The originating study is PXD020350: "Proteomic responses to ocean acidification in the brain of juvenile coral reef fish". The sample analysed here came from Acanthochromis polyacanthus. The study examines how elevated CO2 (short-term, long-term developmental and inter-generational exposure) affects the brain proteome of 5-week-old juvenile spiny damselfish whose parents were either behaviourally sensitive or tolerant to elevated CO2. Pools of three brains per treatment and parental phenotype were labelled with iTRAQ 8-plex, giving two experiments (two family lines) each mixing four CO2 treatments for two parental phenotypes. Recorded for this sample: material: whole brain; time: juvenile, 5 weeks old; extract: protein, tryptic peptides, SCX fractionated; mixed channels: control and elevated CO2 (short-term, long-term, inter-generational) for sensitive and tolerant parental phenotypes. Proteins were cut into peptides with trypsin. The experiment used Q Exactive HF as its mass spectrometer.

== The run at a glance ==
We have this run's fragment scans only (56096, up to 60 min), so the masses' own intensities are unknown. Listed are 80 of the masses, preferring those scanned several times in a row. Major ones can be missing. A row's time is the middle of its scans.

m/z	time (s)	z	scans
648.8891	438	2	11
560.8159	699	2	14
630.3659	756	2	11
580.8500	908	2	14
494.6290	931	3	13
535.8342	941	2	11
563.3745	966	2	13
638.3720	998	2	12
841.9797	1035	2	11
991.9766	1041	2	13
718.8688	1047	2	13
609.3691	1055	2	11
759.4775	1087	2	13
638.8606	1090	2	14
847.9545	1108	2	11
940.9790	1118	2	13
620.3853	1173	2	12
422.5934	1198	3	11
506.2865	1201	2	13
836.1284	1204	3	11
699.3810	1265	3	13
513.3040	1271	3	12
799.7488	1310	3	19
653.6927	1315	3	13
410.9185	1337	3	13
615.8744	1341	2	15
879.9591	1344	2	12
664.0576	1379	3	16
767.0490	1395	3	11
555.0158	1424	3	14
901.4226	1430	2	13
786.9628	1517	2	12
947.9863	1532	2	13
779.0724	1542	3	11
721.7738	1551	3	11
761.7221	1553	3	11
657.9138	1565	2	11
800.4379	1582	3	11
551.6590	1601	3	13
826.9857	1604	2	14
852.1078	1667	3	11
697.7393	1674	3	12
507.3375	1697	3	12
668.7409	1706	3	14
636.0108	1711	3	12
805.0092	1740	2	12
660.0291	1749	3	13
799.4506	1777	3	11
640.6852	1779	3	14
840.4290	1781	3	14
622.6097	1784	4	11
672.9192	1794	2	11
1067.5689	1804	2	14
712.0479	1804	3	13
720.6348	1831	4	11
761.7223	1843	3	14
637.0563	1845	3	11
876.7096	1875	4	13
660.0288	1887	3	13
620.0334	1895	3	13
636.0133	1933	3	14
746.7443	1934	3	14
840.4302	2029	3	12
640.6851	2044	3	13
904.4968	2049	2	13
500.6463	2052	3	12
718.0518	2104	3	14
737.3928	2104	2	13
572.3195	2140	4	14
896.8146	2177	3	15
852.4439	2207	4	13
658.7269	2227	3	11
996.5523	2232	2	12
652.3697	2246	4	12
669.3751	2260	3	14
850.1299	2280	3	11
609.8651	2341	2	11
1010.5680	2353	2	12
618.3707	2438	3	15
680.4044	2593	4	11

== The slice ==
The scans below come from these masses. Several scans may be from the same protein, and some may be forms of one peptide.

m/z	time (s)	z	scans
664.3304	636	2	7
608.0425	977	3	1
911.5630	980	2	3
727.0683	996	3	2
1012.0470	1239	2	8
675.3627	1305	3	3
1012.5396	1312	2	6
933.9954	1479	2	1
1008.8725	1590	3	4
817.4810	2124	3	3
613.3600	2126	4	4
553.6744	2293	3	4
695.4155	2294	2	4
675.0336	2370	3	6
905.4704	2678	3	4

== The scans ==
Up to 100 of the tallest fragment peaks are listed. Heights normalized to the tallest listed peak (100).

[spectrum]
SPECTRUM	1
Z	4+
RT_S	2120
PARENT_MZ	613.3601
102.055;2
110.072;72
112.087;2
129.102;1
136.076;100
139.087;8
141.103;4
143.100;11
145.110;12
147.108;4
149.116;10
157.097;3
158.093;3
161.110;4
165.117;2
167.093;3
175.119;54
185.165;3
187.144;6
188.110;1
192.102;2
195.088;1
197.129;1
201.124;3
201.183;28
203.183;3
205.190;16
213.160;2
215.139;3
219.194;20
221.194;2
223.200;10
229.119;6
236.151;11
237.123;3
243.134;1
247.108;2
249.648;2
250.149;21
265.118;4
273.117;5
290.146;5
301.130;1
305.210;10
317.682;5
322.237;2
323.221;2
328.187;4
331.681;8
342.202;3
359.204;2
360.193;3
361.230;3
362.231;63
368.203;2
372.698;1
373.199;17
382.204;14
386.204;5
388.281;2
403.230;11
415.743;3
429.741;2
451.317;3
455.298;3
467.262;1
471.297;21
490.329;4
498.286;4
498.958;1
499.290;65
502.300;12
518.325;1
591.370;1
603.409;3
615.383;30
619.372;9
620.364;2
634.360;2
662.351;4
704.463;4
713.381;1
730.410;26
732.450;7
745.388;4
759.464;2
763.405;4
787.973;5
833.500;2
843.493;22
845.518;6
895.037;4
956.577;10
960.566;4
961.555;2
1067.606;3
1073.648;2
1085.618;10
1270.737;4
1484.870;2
Peak annotations: imm(E) at 102.055; imm(H) at 110.072; imm(R-17) at 112.087; imm(Y) at 136.076; y1-17 at 158.093; y1 at 175.119; LV-28 internal at 185.165; TI-28 internal at 187.144; TI-18 internal at 197.129; ID-28 internal at 201.124; LV internal at 213.160; TI internal at 215.139; ID internal at 229.119; YT-28 internal at 237.123; EI internal at 243.134; YT-18 internal at 247.108; b2(2+) at 250.149; YT internal at 265.118; y2-17 at 273.117; y2 at 290.146; HY internal at 301.130; intact tag at 305.210; DLV internal at 328.187; b3(2+) at 331.681; IID internal at 342.202; b1 at 362.231; b4-18(2+) at 373.199; b4(2+) at 382.204; y3-17 at 386.204; y3 at 403.230; b5-18(2+) at 429.741; b6(2+) at 467.262; a2 at 471.297; GK(itraq8) internal at 490.329; b8(3+) at 498.958; b2 at 499.290; y4 at 502.300; IGK(itraq8) internal at 603.409; y5 at 615.383; GK(itraq8)E internal at 619.372; a3 at 634.360; b3 at 662.351; TIGK(itraq8) internal at 704.463; y6-17 at 713.381; y6 at 730.410; IGK(itraq8)E internal at 732.450; b4-18 at 745.388; y10(2+) at 759.464; b4 at 763.405; y11(2+) at 787.973; y7 at 843.493; y13(2+) at 895.037; y8 at 956.577; y9-18 at 1067.606; y9 at 1085.618
Interpretation: (itraq8)-GHYTIGK(itraq8)EIIDLVLDR, 99%
From: Tubulin alpha chain (A0A3Q1I1N3)

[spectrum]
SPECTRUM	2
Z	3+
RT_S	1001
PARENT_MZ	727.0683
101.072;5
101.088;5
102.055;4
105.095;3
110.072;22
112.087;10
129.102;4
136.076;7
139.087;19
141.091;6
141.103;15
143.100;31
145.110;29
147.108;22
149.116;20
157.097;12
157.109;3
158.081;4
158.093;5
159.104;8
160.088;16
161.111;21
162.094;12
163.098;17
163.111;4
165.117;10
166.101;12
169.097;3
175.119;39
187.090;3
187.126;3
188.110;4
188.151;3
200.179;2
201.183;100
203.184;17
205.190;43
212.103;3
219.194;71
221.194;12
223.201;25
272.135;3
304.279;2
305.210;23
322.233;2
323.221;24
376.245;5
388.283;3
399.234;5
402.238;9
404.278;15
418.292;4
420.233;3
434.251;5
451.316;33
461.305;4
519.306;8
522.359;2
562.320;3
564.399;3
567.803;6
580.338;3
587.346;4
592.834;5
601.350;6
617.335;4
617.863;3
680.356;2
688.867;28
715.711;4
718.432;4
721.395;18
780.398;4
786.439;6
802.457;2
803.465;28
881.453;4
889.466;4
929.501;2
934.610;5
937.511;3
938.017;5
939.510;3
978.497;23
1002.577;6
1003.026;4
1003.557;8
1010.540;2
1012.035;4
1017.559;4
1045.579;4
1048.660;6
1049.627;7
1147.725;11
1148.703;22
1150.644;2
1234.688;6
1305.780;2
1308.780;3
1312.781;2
Peak annotations: imm(E) at 102.055; imm(R-17) at 112.087; imm(Y) at 136.076; y1-18 at 157.109; y1-17 at 158.093; y1 at 175.119; y2-17 at 272.135; intact tag at 305.210; IER internal at 399.234; y3 at 402.238; b1 at 461.305; y9(2+) at 567.803; b7-17(2+) at 592.834; b7(2+) at 601.350; y5 at 617.335; y11-17(2+) at 680.356; y11(2+) at 688.867; parent-17(3+) at 721.395; y6 at 780.398; b4-17 at 786.439; b4 at 803.465; y7 at 881.453; b12(2+) at 889.466; b13-17(2+) at 937.511; b13-17(2+)+i at 938.017; y8 at 978.497; b14(2+) at 1003.026; b6 at 1045.579
Interpretation: (itraq8)-RNLDIERPTYTNLNR, 99%
From: Tubulin alpha chain (A0A3Q1I1N3)

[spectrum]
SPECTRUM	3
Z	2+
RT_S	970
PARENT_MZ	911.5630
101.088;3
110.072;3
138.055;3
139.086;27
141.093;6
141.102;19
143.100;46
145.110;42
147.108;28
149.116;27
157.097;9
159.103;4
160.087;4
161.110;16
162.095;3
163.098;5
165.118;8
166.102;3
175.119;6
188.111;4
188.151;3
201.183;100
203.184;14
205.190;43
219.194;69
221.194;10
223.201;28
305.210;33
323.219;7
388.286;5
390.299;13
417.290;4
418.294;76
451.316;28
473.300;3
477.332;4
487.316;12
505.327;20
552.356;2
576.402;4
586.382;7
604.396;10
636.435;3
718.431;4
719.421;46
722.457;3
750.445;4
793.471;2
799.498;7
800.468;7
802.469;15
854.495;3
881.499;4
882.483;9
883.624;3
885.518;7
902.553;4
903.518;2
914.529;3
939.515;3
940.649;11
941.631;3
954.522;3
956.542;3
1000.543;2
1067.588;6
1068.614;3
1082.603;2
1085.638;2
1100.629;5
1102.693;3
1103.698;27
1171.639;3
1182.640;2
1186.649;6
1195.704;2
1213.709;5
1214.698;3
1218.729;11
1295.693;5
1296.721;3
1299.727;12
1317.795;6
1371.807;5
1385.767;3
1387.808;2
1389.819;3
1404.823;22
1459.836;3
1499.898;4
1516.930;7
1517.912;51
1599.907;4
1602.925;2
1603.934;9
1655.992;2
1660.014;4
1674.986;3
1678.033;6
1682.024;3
Peak annotations: intact tag at 305.210; a1 at 390.299; b1 at 418.294; y1 at 451.316; a2 at 477.332; b2-18 at 487.316; b2 at 505.327; y4(2+) at 552.356; a3 at 576.402; b3-18 at 586.382; b3 at 604.396; b4 at 719.421; a5 at 854.495; b5 at 882.483; y2 at 883.624; parent-18(2+) at 902.553; b6 at 939.515; y3 at 940.649; y4 at 1103.698; y5 at 1218.729; y6 at 1317.795; b7 at 1371.807; y7-17 at 1387.808; y7 at 1404.823
Interpretation: (itraq8)-LSVDYGK(itraq8)K(itraq8), 99%
From: Tubulin alpha chain (A0A3Q1I1N3)

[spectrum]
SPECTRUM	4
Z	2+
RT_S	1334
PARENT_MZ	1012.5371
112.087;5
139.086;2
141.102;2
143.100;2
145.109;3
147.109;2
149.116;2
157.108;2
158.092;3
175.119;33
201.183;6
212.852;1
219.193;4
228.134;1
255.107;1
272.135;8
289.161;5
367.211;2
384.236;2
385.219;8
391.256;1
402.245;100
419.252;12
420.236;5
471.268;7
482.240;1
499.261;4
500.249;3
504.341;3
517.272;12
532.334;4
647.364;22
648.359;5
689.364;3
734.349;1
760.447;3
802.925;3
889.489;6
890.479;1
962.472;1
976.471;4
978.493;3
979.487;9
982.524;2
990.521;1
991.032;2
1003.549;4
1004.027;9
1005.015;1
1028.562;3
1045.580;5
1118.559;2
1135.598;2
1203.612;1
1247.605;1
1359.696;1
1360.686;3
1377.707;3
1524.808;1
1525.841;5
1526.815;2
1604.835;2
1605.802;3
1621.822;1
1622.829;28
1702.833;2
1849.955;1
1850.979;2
Peak annotations: imm(R-17) at 112.087; y1-18 at 157.108; y1-17 at 158.092; y1 at 175.119; LN internal at 228.134; y2-17 at 272.135; y2 at 289.161; y3-18 at 384.236; y3-17 at 385.219; a1 at 391.256; y3 at 402.245; b1 at 419.252; y4-18 at 499.261; y4-17 at 500.249; a2 at 504.341; y4 at 517.272; b2 at 532.334; b3 at 647.364; y11(2+) at 689.364; b4 at 760.447; b11-18(2+) at 802.925; b5 at 889.489; y8 at 979.487; parent-17(2+) at 1004.027; b6-17 at 1028.562; b6 at 1045.580; y9-17 at 1118.559; y9 at 1135.598; y10-17 at 1247.605; y11-18 at 1359.696; y11-17 at 1360.686; y11 at 1377.707; b11-18 at 1604.835; y13 at 1605.802; b11 at 1622.829; b13 at 1849.955
Interpretation: (itraq8)-NLDIERPTYTN(deam)LNR, 99%
From: Tubulin alpha chain (A0A3Q1I1N3)

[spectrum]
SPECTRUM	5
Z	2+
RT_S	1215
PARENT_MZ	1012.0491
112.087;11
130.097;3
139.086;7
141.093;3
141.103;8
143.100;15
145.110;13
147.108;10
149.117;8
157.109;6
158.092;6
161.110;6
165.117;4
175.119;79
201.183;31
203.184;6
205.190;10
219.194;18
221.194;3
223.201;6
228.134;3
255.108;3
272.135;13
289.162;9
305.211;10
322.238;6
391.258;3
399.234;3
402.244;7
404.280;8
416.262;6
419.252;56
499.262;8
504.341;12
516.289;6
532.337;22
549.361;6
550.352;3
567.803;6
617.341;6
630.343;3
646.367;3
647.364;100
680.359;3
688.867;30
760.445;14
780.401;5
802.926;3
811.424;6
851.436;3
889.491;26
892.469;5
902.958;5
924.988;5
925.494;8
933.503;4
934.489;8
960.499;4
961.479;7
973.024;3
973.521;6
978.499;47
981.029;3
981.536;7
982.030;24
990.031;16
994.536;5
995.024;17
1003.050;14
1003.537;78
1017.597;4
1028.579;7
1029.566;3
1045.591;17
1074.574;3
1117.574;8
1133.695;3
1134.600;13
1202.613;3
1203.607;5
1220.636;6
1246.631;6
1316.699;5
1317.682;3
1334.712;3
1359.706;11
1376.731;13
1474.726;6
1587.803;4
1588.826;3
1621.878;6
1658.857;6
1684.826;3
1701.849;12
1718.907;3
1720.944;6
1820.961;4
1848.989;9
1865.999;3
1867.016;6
Relative to scan 4, the neutral mass is about 0.98 Da lighter. Shared peaks include that scan's b2, b3, b4, b5, b6, y1, y2 and y3. Shifted by that mass: that scan's b13 to 1848.989, y4 to 516.289, y8 to 978.499, y9 to 1134.600, y11 to 1376.731.
Peak annotations: imm(R-17) at 112.087; y1-18 at 157.109; y1-17 at 158.092; y1 at 175.119; NL internal at 228.134; y2-17 at 272.135; y2 at 289.162; intact tag at 305.211; a1 at 391.258; IER internal at 399.234; y3 at 402.244; b1 at 419.252; y4-17 at 499.262; a2 at 504.341; y4 at 516.289; b2 at 532.337; y9(2+) at 567.803; y5 at 617.341; b3-17 at 630.343; b3 at 647.364; y11-17(2+) at 680.359; y11(2+) at 688.867; b4 at 760.445; y6 at 780.401; y13(2+) at 802.926; b11(2+) at 811.424; b5 at 889.491; b13(2+) at 924.988; b13(2+)+i at 925.494; y8-18 at 960.499; y8-17 at 961.479; y8 at 978.499; parent-18(2+) at 1003.050; parent-17(2+) at 1003.537; a6 at 1017.597; b6-17 at 1028.579; b6 at 1045.591; y9-17 at 1117.574; y9 at 1134.600; y10-17 at 1246.631; y11-17 at 1359.706; y11 at 1376.731; y12-17 at 1474.726; y13-17 at 1587.803; b13 at 1848.989
Interpretation: (itraq8)-NLDIERPTYTNLNR, 99%
From: Tubulin alpha chain (A0A3Q1I1N3)

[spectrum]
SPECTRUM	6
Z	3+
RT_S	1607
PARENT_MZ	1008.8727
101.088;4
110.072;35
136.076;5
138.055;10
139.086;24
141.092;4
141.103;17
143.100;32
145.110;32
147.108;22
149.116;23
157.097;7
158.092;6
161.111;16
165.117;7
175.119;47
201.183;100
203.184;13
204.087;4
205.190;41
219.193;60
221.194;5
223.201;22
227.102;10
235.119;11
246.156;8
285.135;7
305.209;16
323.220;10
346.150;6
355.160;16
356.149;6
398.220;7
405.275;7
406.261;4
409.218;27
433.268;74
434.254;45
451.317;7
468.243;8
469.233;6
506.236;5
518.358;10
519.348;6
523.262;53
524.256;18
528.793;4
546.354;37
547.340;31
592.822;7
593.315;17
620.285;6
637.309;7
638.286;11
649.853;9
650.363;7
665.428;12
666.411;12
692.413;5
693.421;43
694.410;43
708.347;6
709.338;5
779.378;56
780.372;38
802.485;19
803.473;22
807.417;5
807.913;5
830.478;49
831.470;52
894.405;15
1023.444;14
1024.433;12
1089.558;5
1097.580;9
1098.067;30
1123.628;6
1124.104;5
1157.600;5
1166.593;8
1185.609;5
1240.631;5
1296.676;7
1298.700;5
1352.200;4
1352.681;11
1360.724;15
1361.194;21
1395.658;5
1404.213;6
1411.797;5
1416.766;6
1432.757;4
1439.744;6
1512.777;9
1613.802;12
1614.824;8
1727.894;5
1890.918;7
Peak annotations: imm(H) at 110.072; imm(Y) at 136.076; y1-17 at 158.092; y1 at 175.119; y2 at 246.156; LFH internal at 398.220; a1 at 405.275; y3 at 409.218; b1 at 433.268; y4-17 at 506.236; a2 at 518.358; y4 at 523.262; b6(2+) at 528.793; b2 at 546.354; b7(2+) at 593.315; y5-17 at 620.285; y5 at 637.309; b8(2+) at 649.853; a3 at 665.428; b3 at 693.421; y6 at 708.347; y7 at 779.378; a4 at 802.485; y12(2+) at 807.417; y12(2+)+i at 807.913; b4 at 830.478; y8 at 894.405; y9 at 1023.444; y17-17(2+) at 1089.558; y17(2+) at 1098.067; b14(2+) at 1123.628; y18-18(2+) at 1157.600; y18(2+) at 1166.593; b7 at 1185.609; y20(2+) at 1296.676; b8 at 1298.700; b9 at 1411.797; b20-18(2+) at 1416.766; y11 at 1512.777; y12 at 1613.802
Interpretation: (itraq8)-QLFHPEQ(deam)LITGK(itraq8)EDAANNYAR, 98%
From: Tubulin alpha chain (A0A3Q1I1N3)

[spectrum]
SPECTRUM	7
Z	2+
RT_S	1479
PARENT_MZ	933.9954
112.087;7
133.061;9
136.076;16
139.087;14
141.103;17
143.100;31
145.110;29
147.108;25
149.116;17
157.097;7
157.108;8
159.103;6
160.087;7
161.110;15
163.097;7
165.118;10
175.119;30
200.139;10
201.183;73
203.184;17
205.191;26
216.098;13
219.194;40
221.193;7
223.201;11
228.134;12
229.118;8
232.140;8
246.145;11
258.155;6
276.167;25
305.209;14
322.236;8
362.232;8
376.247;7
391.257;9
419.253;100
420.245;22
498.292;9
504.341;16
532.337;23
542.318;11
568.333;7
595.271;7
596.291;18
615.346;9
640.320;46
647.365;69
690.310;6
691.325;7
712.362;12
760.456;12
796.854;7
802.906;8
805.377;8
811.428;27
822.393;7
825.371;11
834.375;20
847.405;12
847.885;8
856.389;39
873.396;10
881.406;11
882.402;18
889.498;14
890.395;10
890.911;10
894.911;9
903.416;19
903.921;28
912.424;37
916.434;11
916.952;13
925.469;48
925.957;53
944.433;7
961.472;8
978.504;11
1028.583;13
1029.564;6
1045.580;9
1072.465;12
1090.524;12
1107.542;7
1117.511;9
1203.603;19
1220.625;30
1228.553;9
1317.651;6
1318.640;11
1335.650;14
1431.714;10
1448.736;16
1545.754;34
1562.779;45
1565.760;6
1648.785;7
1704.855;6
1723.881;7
Against scan 5, this peptide measures about 156.11 Da lighter. The peaks in common include scan 5's b1, b2, b3, b4, b5 and b11(2+). Shifted by that mass: that scan's y8 to 822.393 (y7 here), y9 to 978.504 (y8 here), y11 to 1220.625 (y10 here).
Peak annotations: imm(R-17) at 112.087; y1 at 133.061; imm(Y) at 136.076; y2-18 at 228.134; y2-17 at 229.118; y2 at 246.145; intact tag at 305.209; a1 at 391.257; b1 at 419.253; a2 at 504.341; b2 at 532.337; b3 at 647.365; b4 at 760.456; b11-17(2+) at 802.906; y7-17 at 805.377; b11(2+) at 811.428; y7 at 822.393; b5 at 889.498; y8-17 at 961.472; y8 at 978.504; y9-17 at 1090.524; y9 at 1107.542; y10-17 at 1203.603; y10 at 1220.625; y11-18 at 1317.651; y11 at 1335.650; y12-17 at 1431.714; y12 at 1448.736
Interpretation: (itraq8)-NLDIERPTYTNLN, 99%
From: Tubulin alpha chain (A0A3Q1I1N3)

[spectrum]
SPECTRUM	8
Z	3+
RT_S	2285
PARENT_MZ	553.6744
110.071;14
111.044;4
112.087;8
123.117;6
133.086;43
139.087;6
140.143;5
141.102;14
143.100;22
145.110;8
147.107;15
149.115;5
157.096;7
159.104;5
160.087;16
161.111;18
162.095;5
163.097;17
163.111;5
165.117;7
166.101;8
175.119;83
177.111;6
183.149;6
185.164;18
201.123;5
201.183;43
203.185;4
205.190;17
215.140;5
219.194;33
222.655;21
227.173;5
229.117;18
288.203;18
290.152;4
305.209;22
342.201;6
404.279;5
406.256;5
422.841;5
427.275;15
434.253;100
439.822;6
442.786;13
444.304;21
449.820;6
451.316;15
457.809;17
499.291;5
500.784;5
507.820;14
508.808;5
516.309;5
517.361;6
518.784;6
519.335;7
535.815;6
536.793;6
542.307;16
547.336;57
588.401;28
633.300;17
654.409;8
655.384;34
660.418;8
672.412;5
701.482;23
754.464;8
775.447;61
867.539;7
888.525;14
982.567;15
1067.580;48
Peak annotations: imm(R-17) at 112.087; y1 at 175.119; ID-28 internal at 201.123; y3(2+) at 222.655; II internal at 227.173; ID internal at 229.117; y2 at 288.203; intact tag at 305.209; IID internal at 342.201; a1 at 406.256; y3-17 at 427.275; b1 at 434.253; y7(2+) at 442.786; y3 at 444.304; a2 at 519.335; y4-17 at 542.307; b2 at 547.336; y5-18 at 654.409; y5-17 at 655.384; b3 at 660.418; y5 at 672.412; y6-17 at 754.464; b4 at 775.447; y7-17 at 867.539; b5 at 888.525; y8-17 at 982.567
Interpretation: (itraq8)-EIIDLVLDRIR, 50%; else (itraq8)-EIIDLVLDRLR, 50%
Mass alone cannot separate the I and L versions.
From: Tubulin alpha chain (A0A3Q1I1N3)

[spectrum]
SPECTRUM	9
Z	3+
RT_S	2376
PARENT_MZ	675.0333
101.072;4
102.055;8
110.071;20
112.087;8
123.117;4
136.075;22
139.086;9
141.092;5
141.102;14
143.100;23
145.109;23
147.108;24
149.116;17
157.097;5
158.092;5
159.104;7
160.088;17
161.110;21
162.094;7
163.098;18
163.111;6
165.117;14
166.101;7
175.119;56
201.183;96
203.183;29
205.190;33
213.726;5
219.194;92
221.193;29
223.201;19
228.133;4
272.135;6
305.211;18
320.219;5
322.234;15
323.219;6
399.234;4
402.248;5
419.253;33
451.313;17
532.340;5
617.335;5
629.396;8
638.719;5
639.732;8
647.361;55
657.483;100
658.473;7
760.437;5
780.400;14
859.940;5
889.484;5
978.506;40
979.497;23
The same neutral mass as scan 5, at another charge, but 19 min later. Recurring here: scan 5's b3, b4, b5, y1, y3, y5, y6 and y8.
Peak annotations: imm(E) at 102.055; imm(R-17) at 112.087; imm(Y) at 136.075; y1-17 at 158.092; y1 at 175.119; y2-17 at 272.135; intact tag at 305.211; IER internal at 399.234; y3 at 402.248; b1 at 419.253; b2 at 532.340; y5 at 617.335; b3 at 647.361; b4 at 760.437; y6 at 780.400; b5 at 889.484; y8 at 978.506
Interpretation: (itraq8)-NLDIERPTYTNLNR, 99%
From: Tubulin alpha chain (A0A3Q1I1N3)

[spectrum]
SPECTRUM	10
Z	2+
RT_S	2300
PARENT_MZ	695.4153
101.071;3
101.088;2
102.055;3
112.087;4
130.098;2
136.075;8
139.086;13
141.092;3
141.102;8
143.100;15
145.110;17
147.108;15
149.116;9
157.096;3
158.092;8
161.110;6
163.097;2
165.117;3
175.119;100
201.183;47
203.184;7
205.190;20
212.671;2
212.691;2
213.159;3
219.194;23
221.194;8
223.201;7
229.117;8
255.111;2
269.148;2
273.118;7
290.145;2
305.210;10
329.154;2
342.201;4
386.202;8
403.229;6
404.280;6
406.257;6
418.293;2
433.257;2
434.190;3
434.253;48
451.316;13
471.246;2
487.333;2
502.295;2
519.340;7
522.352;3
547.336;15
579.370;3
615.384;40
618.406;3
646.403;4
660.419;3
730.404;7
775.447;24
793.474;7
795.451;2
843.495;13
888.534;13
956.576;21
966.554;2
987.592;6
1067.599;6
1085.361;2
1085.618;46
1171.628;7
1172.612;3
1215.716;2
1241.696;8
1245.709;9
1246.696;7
Compared with scan 1, this peptide measures about 1060.60 Da lighter. The peaks in common include that scan's y1, y2, y3, y4, y5, y6, y7 and y8.
Peak annotations: imm(E) at 102.055; imm(R-17) at 112.087; y1-17 at 158.092; y1 at 175.119; LV internal at 213.159; ID internal at 229.117; y2-17 at 273.118; y2 at 290.145; intact tag at 305.210; IID internal at 342.201; y3-17 at 386.202; y3 at 403.229; a1 at 406.257; b1 at 434.253; y4 at 502.295; a2 at 519.340; b2 at 547.336; y5 at 615.384; b3 at 660.419; y6 at 730.404; b4 at 775.447; y7 at 843.495; b5 at 888.534; y8 at 956.576; b6 at 987.592; b8 at 1215.716
Interpretation: (itraq8)-EIIDLVLDR, 99%
From: Tubulin alpha chain (A0A3Q1I1N3)

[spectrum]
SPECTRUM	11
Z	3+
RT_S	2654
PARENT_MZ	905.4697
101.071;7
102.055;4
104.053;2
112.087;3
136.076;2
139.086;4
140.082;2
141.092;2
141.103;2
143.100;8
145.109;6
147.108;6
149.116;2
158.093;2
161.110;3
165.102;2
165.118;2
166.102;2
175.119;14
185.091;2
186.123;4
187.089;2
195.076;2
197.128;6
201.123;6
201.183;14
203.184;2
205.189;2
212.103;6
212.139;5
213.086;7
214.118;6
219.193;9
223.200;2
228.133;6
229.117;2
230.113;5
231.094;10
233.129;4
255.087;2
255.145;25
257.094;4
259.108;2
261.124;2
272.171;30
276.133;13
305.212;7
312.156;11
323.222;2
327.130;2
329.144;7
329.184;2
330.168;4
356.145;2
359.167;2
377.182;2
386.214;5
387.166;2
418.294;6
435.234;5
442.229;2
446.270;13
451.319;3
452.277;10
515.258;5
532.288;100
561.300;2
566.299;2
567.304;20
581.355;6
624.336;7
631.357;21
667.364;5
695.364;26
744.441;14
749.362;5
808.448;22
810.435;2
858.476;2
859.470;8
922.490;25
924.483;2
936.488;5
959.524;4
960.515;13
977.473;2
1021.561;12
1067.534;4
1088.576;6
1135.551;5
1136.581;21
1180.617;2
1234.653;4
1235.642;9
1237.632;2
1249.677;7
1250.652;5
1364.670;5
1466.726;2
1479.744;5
Peak annotations: imm(Q) at 101.071; imm(E) at 102.055; imm(R-17) at 112.087; imm(Y) at 136.076; y1-17 at 158.093; y1 at 175.119; NV-28 internal at 186.123; VP internal at 197.128; DL-28 internal at 201.123; QT-18 internal at 212.103; NV internal at 214.118; LN internal at 228.133; DL internal at 229.117; QT internal at 230.113; PY-28 internal at 233.129; y2-17 at 255.145; PY internal at 261.124; y2 at 272.171; FQ internal at 276.133; intact tag at 305.212; DLT-18 internal at 312.156; NVD internal at 329.144; DLT internal at 330.168; FQT internal at 377.182; y3 at 435.234; LNVD internal at 442.229; b1 at 452.277; y4-17 at 515.258; y4 at 532.288; b2 at 567.304; b3 at 624.336; y5 at 631.357; b4 at 695.364; y6 at 744.441; b5 at 808.448; y7 at 859.470; b6 at 922.490; y8 at 960.515; b7 at 1021.561; y9 at 1088.576; b8 at 1136.581; y10 at 1235.642; b9 at 1249.677; y11 at 1364.670; b11 at 1479.744
Interpretation: (itraq8)-FDGALNVDLTEFQTN(deam)LVPYPR, 95%
From: Tubulin alpha chain (A0A3Q1I1N3)

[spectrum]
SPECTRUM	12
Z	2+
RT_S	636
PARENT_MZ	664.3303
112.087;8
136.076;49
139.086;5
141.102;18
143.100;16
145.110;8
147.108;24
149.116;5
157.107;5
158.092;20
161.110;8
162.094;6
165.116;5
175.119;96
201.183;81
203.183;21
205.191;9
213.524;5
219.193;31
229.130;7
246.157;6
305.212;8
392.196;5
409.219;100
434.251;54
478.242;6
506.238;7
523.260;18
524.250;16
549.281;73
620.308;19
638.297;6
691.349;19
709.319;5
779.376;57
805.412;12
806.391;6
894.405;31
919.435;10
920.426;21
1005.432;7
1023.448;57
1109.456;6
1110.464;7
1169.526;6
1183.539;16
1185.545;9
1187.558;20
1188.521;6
Compared with scan 6, the neutral mass is about 1696.95 Da lighter. Recurring here: that scan's y1, y2, y3, y4, y7 and y8.
Peak annotations: imm(R-17) at 112.087; imm(Y) at 136.076; y1-18 at 157.107; y1-17 at 158.092; y1 at 175.119; y2-17 at 229.130; y2 at 246.157; intact tag at 305.212; y3-17 at 392.196; y3 at 409.219; b1 at 434.251; y4-17 at 506.238; y4 at 523.260; b2 at 549.281; b3 at 620.308; b4 at 691.349; y7 at 779.376; b5 at 805.412; y8 at 894.405; b6 at 919.435
Interpretation: (itraq8)-EDAANNYAR, 99%
From: Tubulin alpha chain (A0A3Q1I1N3)

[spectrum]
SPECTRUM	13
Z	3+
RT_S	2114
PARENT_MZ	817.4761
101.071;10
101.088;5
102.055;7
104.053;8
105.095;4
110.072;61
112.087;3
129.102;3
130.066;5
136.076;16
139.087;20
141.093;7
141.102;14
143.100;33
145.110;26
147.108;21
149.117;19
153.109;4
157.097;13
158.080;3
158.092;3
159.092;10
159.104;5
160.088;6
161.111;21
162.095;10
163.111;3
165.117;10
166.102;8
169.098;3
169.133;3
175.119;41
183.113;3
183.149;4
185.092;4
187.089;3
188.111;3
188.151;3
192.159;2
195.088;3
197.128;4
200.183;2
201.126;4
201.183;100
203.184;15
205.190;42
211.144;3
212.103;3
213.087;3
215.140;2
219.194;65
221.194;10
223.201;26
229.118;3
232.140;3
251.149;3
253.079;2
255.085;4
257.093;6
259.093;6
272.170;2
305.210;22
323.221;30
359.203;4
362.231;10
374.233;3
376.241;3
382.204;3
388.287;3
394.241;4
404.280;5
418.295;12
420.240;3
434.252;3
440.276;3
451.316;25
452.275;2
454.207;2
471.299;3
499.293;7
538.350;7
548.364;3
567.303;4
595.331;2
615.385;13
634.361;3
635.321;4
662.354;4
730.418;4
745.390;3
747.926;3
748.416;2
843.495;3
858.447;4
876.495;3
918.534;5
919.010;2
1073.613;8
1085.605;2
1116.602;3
The same neutral mass as scan 1, in a different charge state and at about the same time. Shared peaks include scan 1's b2, b3, b4(2+), y1, y5, y6, y7 and y9.
Peak annotations: imm(E) at 102.055; imm(H) at 110.072; imm(R-17) at 112.087; imm(Y) at 136.076; y1-17 at 158.092; y1 at 175.119; intact tag at 305.210; b1 at 362.231; b4(2+) at 382.204; a2 at 471.299; b2 at 499.293; y5 at 615.385; a3 at 634.361; b3 at 662.354; y6 at 730.418; b4-18 at 745.390; b8(2+) at 747.926; y7 at 843.495; b5 at 876.495; b11(2+) at 918.534; y9 at 1085.605
Interpretation: (itraq8)-GHYTIGK(itraq8)EIIDLVLDR, 99%
From: Tubulin alpha chain (A0A3Q1I1N3)

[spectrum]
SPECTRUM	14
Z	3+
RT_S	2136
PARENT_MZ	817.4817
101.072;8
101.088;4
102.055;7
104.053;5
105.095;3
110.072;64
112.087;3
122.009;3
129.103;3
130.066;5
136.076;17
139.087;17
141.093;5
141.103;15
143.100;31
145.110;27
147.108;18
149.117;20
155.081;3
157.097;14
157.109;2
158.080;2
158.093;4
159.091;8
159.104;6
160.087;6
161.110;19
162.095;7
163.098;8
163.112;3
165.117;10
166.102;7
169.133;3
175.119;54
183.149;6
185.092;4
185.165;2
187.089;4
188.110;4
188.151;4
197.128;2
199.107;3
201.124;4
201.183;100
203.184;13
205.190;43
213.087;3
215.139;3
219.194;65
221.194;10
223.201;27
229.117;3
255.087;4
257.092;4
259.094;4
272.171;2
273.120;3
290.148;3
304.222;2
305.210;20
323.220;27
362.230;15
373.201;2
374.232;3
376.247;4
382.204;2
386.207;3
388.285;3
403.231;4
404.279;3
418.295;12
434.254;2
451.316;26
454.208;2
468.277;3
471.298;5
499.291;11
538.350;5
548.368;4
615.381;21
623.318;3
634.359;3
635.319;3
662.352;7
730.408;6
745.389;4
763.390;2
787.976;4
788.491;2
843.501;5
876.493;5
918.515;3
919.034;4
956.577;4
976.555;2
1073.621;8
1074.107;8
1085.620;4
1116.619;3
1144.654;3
The same neutral mass as scan 1, at another charge and at about the same time. The peaks in common include scan 1's y2, y3, y5, y6, y7, y8, y9 and y11(2+).
Peak annotations: imm(E) at 102.055; imm(H) at 110.072; imm(R-17) at 112.087; imm(Y) at 136.076; y1-18 at 157.109; y1-17 at 158.093; y1 at 175.119; y2-17 at 273.120; y2 at 290.148; intact tag at 305.210; b1 at 362.230; b4-18(2+) at 373.201; b4(2+) at 382.204; y3-17 at 386.207; y3 at 403.231; a2 at 471.298; b2 at 499.291; y5 at 615.381; a3 at 634.359; b3 at 662.352; y6 at 730.408; b4-18 at 745.389; b4 at 763.390; y11(2+) at 787.976; y7 at 843.501; b5 at 876.493; b11(2+) at 918.515; y8 at 956.577; y14(2+) at 976.555; y9 at 1085.620
Interpretation: (itraq8)-GHYTIGK(itraq8)EIIDLVLDR, 99%
From: Tubulin alpha chain (A0A3Q1I1N3)

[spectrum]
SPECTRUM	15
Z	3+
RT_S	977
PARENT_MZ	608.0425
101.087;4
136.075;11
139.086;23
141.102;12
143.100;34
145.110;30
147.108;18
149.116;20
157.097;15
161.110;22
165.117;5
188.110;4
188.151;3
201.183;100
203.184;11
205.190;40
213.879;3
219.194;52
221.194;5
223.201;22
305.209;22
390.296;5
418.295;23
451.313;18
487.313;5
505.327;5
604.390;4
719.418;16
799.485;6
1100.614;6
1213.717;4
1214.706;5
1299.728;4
The same neutral mass as scan 3, in a different charge state and at about the same time. The peaks in common include that scan's b1, b2, b3, b4 and y1.
Peak annotations: imm(Y) at 136.075; intact tag at 305.209; a1 at 390.296; b1 at 418.295; y1 at 451.313; b2-18 at 487.313; b2 at 505.327; b3 at 604.390; b4 at 719.418
Interpretation: (itraq8)-LSVDYGK(itraq8)K(itraq8), 99%
From: Tubulin alpha chain (A0A3Q1I1N3)

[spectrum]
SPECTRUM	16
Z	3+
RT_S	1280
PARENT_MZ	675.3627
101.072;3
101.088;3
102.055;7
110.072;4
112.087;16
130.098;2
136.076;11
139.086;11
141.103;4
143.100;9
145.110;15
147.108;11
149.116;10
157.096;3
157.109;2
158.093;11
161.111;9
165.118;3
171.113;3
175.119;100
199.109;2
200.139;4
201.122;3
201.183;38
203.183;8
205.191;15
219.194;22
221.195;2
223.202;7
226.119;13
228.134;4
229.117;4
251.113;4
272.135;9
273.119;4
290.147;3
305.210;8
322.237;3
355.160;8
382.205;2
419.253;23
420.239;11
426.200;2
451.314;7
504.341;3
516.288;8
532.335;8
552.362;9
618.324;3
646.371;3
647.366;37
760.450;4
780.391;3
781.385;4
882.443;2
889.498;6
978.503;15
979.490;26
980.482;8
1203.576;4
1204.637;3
Same neutral mass as scan 4, in a different charge state. A modification may sit on another residue here, which would move the fragments between the two sites. Recurring here: scan 4's b1, b2, b3, b4, b5, y1 and y8.
Peak annotations: imm(E) at 102.055; imm(R-17) at 112.087; imm(Y) at 136.076; y1-18 at 157.109; y1-17 at 158.093; PT-28 internal at 171.113; y1 at 175.119; PT internal at 199.109; NL-28 internal at 200.139; LD-28 internal at 201.122; NL internal at 228.134; LD internal at 229.117; y2-18 at 272.135; y2-17 at 273.119; y2 at 290.147; b1 at 419.253; a2 at 504.341; b2 at 532.335; y5 at 618.324; b3 at 647.366; b4 at 760.450; y6 at 781.385; y7 at 882.443; b5 at 889.498; y8 at 979.490
Interpretation: (itraq8)-NLDIERPTYTNLN(deam)R, 98%
From: Tubulin alpha chain (A0A3Q1I1N3)

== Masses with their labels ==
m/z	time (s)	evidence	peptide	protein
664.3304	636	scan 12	(itraq8)-EDAANNYAR	Tubulin alpha chain (A0A3Q1I1N3)
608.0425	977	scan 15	(itraq8)-LSVDYGK(itraq8)K(itraq8)	Tubulin alpha chain (A0A3Q1I1N3)
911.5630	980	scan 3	(itraq8)-LSVDYGK(itraq8)K(itraq8)	Tubulin alpha chain (A0A3Q1I1N3)
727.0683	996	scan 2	(itraq8)-RNLDIERPTYTNLNR	Tubulin alpha chain (A0A3Q1I1N3)
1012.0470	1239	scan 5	(itraq8)-NLDIERPTYTNLNR	Tubulin alpha chain (A0A3Q1I1N3)
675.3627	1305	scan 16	(itraq8)-NLDIERPTYTNLN(deam)R	Tubulin alpha chain (A0A3Q1I1N3)
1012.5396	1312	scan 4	(itraq8)-NLDIERPTYTN(deam)LNR	Tubulin alpha chain (A0A3Q1I1N3)
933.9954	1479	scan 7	(itraq8)-NLDIERPTYTNLN	Tubulin alpha chain (A0A3Q1I1N3)
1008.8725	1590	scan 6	(itraq8)-QLFHPEQ(deam)LITGK(itraq8)EDAANNYAR	Tubulin alpha chain (A0A3Q1I1N3)
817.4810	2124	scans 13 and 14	(itraq8)-GHYTIGK(itraq8)EIIDLVLDR	Tubulin alpha chain (A0A3Q1I1N3)
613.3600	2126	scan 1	(itraq8)-GHYTIGK(itraq8)EIIDLVLDR	Tubulin alpha chain (A0A3Q1I1N3)
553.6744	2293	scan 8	(itraq8)-EIIDLVLDRIR (I or L uncertain)	Tubulin alpha chain (A0A3Q1I1N3)
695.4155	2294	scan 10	(itraq8)-EIIDLVLDR	Tubulin alpha chain (A0A3Q1I1N3)
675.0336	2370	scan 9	(itraq8)-NLDIERPTYTNLNR	Tubulin alpha chain (A0A3Q1I1N3)
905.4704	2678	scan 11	(itraq8)-FDGALNVDLTEFQTN(deam)LVPYPR	Tubulin alpha chain (A0A3Q1I1N3)

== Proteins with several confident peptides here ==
- Scans 1, 2, 3, 4, 5, 6, 7, 8, 9, 10, 11, 12, 13, 14, 15 and 16: 10 peptides of Tubulin alpha chain (A0A3Q1I1N3). These scans cover residues 100-138, 203-210, 261-275 and 290-310 of its 497 residues.